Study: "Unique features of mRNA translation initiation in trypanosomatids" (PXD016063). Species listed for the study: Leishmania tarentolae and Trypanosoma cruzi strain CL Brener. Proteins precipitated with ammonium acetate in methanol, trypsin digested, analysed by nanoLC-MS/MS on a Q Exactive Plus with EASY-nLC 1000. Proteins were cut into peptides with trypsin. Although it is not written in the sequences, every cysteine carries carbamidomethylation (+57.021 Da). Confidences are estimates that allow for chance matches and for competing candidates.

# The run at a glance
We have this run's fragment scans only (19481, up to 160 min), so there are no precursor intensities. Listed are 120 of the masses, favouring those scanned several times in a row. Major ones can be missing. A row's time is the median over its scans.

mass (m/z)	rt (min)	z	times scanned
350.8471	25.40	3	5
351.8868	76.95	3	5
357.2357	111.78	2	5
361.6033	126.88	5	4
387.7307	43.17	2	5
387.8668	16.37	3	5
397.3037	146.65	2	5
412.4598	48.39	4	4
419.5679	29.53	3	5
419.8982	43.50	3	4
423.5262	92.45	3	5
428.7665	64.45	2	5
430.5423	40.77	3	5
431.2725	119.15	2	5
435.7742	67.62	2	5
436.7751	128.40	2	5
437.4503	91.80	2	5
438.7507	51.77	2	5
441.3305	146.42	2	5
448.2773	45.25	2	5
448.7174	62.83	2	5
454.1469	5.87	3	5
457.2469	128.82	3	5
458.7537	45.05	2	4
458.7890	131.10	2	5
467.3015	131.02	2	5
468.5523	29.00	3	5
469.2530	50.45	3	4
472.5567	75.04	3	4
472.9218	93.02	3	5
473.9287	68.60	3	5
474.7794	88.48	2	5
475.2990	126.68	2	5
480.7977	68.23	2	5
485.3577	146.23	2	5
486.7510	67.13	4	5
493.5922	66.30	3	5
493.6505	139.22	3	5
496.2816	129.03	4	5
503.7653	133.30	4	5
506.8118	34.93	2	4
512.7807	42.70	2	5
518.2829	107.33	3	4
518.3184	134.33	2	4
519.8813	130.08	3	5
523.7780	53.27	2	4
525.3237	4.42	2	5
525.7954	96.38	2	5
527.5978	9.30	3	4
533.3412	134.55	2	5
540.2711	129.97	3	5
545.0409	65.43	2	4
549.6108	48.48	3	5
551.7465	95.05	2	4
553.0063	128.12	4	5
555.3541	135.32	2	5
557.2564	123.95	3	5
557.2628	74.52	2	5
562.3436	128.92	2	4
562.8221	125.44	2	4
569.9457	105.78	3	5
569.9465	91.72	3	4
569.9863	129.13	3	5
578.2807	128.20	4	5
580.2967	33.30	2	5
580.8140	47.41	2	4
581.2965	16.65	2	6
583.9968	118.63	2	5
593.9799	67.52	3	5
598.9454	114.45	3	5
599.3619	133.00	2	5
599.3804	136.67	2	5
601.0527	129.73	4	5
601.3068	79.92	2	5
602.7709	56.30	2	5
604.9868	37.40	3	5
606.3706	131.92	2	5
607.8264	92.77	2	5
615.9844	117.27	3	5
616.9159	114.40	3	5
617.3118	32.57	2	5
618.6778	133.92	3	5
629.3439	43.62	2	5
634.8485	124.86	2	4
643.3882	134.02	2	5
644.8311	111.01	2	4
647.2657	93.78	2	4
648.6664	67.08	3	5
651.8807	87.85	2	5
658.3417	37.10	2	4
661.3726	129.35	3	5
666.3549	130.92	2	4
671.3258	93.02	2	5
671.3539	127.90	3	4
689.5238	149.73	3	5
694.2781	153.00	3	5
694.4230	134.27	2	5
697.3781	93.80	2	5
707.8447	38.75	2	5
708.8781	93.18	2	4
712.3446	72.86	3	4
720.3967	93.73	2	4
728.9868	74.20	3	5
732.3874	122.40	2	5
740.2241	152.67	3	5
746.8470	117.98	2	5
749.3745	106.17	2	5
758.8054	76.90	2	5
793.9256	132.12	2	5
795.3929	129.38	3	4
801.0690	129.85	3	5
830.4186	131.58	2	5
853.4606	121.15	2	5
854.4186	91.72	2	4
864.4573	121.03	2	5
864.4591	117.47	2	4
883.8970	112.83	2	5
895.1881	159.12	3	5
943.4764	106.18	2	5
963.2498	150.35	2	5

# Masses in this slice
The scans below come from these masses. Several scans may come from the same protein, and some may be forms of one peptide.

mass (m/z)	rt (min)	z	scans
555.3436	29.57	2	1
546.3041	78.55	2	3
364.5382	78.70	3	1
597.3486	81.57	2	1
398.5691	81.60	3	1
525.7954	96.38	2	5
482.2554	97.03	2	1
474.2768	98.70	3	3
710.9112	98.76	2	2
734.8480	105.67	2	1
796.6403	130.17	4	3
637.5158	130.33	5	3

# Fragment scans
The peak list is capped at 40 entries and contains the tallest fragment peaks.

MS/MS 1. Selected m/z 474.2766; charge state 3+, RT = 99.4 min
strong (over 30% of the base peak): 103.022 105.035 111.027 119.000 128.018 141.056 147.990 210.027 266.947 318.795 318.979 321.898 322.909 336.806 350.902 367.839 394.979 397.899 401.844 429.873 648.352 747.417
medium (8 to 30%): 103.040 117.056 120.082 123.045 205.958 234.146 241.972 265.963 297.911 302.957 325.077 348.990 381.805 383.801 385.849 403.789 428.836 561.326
Fragment assignments:
y2	234.146
y5	561.326
b5	648.352
b6	747.417
Ranking:
1) TIRYNVLEVVSK	90%

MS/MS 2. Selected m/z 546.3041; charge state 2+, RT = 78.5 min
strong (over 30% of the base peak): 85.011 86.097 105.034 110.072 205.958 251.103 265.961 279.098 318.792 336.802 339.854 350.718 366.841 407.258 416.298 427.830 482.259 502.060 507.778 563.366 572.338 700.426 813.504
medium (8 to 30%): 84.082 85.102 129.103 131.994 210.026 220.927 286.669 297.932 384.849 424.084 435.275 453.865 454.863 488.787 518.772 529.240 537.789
Fragment assignments:
y3	416.298
y4	563.366
y5	700.426
y5++	350.718
y6	813.504
y6++	407.258
y7++	488.787
b2	279.098
b4	529.240
y1-H2O	129.103
a2	251.103
prec-NH3++	537.789
imm(K-NH3)	84.082
imm(L/I)	86.097
imm(H)	110.072
Ranking:
1) DYLHFIRK	99%

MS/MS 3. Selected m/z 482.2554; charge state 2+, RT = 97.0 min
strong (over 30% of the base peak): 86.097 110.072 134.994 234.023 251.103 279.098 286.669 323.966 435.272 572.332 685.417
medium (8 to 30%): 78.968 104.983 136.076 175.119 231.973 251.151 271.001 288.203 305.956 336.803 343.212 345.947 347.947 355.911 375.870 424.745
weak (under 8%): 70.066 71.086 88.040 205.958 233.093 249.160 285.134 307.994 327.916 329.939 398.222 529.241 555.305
Relative to scan 2, this peptide measures about 128.10 Da lighter. The peaks in common include that scan's b2 and b4. Moved by the same mass, divided by the ion's charge: that scan's y3 to 288.203 (y2 here), y4 to 435.272 (y3 here), y5 to 572.332 (y4 here), y5++ to 286.669 (y4++ here), y6 to 685.417 (y5 here).
Fragment assignments:
y1	175.119
y2	288.203
y3	435.272
y4	572.332
y4++	286.669
y5	685.417
y5++	343.212
y6++	424.745
b2	279.098
b4	529.241
y4-NH3	555.305
a1	88.040
a2	251.103
LH internal	251.151
HF internal	285.134
LHF internal	398.222
imm(L/I)	86.097
imm(H)	110.072
imm(Y)	136.076
Ranking:
1) DYLHFIR	99%

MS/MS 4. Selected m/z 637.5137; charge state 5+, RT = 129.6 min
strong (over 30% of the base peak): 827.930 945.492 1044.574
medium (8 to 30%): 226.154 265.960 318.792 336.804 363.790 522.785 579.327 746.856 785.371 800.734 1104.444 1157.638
Fragment assignments:
y8	945.492
y9	1044.574
y9++	522.785
y10	1157.638
y10++	579.327
y15++	827.930
b7	785.371
PK internal	226.154
Ranking:
1) SLTVHCSPCFDPKPGDEVIVGQCRPLSK	60%

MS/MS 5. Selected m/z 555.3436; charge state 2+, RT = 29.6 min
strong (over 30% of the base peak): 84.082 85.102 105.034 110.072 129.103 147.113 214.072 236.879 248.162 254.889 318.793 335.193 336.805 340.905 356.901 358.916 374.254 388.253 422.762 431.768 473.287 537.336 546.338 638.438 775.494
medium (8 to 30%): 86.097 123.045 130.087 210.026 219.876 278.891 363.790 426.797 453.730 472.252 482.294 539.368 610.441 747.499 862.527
Fragment assignments:
y1	147.113
y2	248.162
y3	335.193
y4	472.252
b5	539.368
b6	638.438
b7	775.494
b7++	388.253
b8	862.527
b8++	431.768
b9++	482.294
y1-H2O	129.103
y1-NH3	130.087
b8-H2O++	422.762
b9-H2O++	473.287
a6	610.441
a7	747.499
prec-H2O++	546.338
imm(K-NH3)	84.082
imm(L/I)	86.097
imm(H)	110.072
Ranking:
1) ILRGVVHSTK	99%

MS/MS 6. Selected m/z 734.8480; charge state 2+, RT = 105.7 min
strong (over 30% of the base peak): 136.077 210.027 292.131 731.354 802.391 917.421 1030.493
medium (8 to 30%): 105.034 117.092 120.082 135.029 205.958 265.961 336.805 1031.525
Fragment assignments:
y7	731.354
y8	802.391
y9	917.421
b3	292.131
imm(F)	120.082
imm(Y)	136.077
Ranking:
1) GAYFLDAPMSGSPR	90%

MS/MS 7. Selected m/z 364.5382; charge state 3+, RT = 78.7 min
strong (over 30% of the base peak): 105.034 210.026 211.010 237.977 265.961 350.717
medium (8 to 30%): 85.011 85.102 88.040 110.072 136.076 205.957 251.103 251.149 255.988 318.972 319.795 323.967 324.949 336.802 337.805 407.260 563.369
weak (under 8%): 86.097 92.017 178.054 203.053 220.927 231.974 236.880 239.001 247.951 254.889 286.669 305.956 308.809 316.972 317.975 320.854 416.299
Same neutral mass as scan 2, in a different charge state and at about the same time. Recurring here: scan 2's y3, y4, y5++ and y6++.
Fragment assignments:
y3	416.299
y4	563.369
y5++	350.717
y6++	407.260
a1	88.040
a2	251.103
imm(L/I)	86.097
imm(H)	110.072
imm(Y)	136.076
Ranking:
1) DYLHFIRK	98%

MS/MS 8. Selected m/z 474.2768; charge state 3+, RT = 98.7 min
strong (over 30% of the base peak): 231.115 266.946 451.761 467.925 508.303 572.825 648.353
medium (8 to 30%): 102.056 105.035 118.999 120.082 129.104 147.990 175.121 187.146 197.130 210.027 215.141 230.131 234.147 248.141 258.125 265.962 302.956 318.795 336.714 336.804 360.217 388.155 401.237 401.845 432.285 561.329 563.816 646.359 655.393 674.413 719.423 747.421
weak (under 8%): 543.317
The same precursor as scan 1. Recurring here: scan 1's b5, b6, y2 and y5.
Fragment assignments:
y2	234.147
y4	432.285
y5	561.329
y6	674.413
b2	215.141
b5	648.353
b6	747.421
y1-H2O	129.104
y5-H2O	543.317
b2-H2O	197.130
a2	187.146
a6	719.423
imm(E)	102.056
Ranking:
1) TIRYNVLEVVSK	99%

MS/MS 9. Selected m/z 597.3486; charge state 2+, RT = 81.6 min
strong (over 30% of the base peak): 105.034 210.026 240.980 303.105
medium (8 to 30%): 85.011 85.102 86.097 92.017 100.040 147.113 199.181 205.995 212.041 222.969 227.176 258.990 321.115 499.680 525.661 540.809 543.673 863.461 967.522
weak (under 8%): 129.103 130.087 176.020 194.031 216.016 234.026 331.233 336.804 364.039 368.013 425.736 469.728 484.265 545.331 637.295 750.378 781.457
Fragment assignments:
y1	147.113
y3	331.233
y5	545.331
y7	781.457
y9	967.522
y9++	484.265
y10++	540.809
b2	227.176
b8	863.461
y1-H2O	129.103
y1-NH3	130.087
a2	199.181
imm(L/I)	86.097
Ranking:
1) ILADHVVDLAK	99%

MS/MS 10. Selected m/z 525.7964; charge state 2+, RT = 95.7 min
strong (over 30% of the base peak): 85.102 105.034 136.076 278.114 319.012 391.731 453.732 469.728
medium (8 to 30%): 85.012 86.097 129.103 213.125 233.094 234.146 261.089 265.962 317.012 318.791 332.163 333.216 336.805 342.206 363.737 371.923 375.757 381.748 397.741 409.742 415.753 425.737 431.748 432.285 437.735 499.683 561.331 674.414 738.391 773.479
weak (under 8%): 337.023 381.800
Compared with scan 1, the neutral mass is about 370.23 Da lighter. The peaks in common include that scan's y2 and y5. Shifted by that mass: scan 1's b5 to 278.114 (b2 here).
Fragment assignments:
y2	234.146
y3	333.216
y4	432.285
y5	561.331
y6	674.414
y7	773.479
b2	278.114
y1-H2O	129.103
b2-NH3	261.089
VLE internal	342.206
imm(L/I)	86.097
imm(Y)	136.076
Ranking:
1) YNVLEVVSK	99%

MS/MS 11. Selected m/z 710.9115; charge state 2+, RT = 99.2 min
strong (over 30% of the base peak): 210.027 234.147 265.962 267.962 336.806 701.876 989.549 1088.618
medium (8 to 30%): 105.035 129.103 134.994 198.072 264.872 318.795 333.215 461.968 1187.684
Fragment assignments:
y2	234.147
y3	333.215
b8	989.549
b9	1088.618
b10	1187.684
y1-H2O	129.103
Ranking:
1) TIRYNVLEVVSK	90%

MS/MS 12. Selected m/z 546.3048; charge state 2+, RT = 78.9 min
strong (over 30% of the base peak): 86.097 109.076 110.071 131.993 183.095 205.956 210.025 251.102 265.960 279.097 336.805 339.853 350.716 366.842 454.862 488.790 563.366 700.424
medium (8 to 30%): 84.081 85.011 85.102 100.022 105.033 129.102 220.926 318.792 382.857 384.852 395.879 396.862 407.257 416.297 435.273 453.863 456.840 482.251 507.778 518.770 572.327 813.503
The same precursor as scan 2 and at about the same time. Shared peaks include that scan's b2, y3, y4, y5, y5++, y6, y6++ and y7++.
Fragment assignments:
y3	416.297
y4	563.366
y5	700.424
y5++	350.716
y6	813.503
y6++	407.257
y7++	488.790
b2	279.097
y1-H2O	129.102
a2	251.102
imm(K-NH3)	84.081
imm(L/I)	86.097
imm(H)	110.071
Ranking:
1) DYLHFIRK	99%

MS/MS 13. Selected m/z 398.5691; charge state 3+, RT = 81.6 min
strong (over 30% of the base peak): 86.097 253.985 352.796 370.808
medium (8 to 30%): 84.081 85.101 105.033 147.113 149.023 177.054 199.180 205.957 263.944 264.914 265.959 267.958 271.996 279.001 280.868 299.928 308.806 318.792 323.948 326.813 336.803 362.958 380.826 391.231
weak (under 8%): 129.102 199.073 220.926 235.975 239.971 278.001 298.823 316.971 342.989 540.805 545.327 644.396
The same neutral mass as scan 9, in a different charge state and at about the same time. The peaks in common include scan 9's y1, y5 and y10++.
Fragment assignments:
y1	147.113
y5	545.327
y6	644.396
y7++	391.231
y10++	540.805
y1-H2O	129.102
a2	199.180
imm(K-NH3)	84.081
imm(L/I)	86.097
Ranking:
1) ILADHVVDLAK	99%

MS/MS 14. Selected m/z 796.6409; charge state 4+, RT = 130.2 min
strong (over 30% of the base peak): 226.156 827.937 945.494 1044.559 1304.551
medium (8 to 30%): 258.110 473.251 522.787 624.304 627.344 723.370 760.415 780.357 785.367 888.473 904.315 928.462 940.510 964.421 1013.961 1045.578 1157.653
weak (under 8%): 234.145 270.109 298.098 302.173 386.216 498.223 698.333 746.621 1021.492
Fragment assignments:
y2	234.145
y6	760.415
y7	888.473
y8	945.494
y8++	473.251
y9	1044.559
y9++	522.787
y10	1157.653
y15++	827.937
y17++	940.510
y17+++	627.344
b3	302.173
b6	698.333
b7	785.367
b11	1304.551
b17++	964.421
b18++	1013.961
y8-NH3	928.462
PK internal	226.156
PGD internal	270.109
HC internal	298.098
PGDEV internal	498.223
PKPGDE internal	624.304
Ranking:
1) SLTVHCSPCFDPKPGDEVIVGQCRPLSK	90%

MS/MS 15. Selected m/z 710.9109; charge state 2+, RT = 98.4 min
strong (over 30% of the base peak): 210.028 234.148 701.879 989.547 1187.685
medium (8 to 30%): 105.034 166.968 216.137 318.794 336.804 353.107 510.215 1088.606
Same precursor as scan 11. The peaks in common include that scan's b8, b9, b10 and y2.
Fragment assignments:
y2	234.148
b8	989.547
b9	1088.606
b10	1187.685
y2-H2O	216.137
Ranking:
1) TIRYNVLEVVSK	90%

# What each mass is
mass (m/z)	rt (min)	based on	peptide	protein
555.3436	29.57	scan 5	ILRGVVHSTK	40S ribosomal protein S11, putative (Q4D4L4)
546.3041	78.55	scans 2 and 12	DYLHFIRK	40S ribosomal protein S11, putative (Q4D4L4)
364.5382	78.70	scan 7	DYLHFIRK	40S ribosomal protein S11, putative (Q4D4L4)
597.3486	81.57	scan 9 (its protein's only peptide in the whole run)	ILADHVVDLAK	50S ribosomal protein L17, putative (Q4DPQ0) (rests on one peptide)
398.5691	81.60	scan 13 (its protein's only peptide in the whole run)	ILADHVVDLAK	50S ribosomal protein L17, putative (Q4DPQ0) (rests on one peptide)
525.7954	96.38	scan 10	YNVLEVVSK	40S ribosomal protein S11, putative (Q4D4L4)
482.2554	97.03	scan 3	DYLHFIR	40S ribosomal protein S11, putative (Q4D4L4)
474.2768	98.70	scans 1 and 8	TIRYNVLEVVSK	40S ribosomal protein S11, putative (Q4D4L4)
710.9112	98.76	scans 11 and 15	TIRYNVLEVVSK	40S ribosomal protein S11, putative (Q4D4L4)
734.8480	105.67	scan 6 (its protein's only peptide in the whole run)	GAYFLDAPMSGSPR	Dehydrogenase-like protein (Q4DK63) (rests on one peptide)
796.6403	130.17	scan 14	SLTVHCSPCFDPKPGDEVIVGQCRPLSK	40S ribosomal protein S11, putative (Q4D4L4)
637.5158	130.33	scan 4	SLTVHCSPCFDPKPGDEVIVGQCRPLSK (uncertain)	40S ribosomal protein S11, putative (Q4D4L4), if the peptide is right

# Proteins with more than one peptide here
- Scans 1, 2, 3, 5, 7, 8, 10, 11, 12, 14 and 15: 6 peptides of 40S ribosomal protein S11, putative (Tc00.1047053507837.50, Q4D4L4, Trypanosoma cruzi). These scans cover residues 88-97, 107-114 and 124-163 of its 176 residues. Scan 4 may belong here too.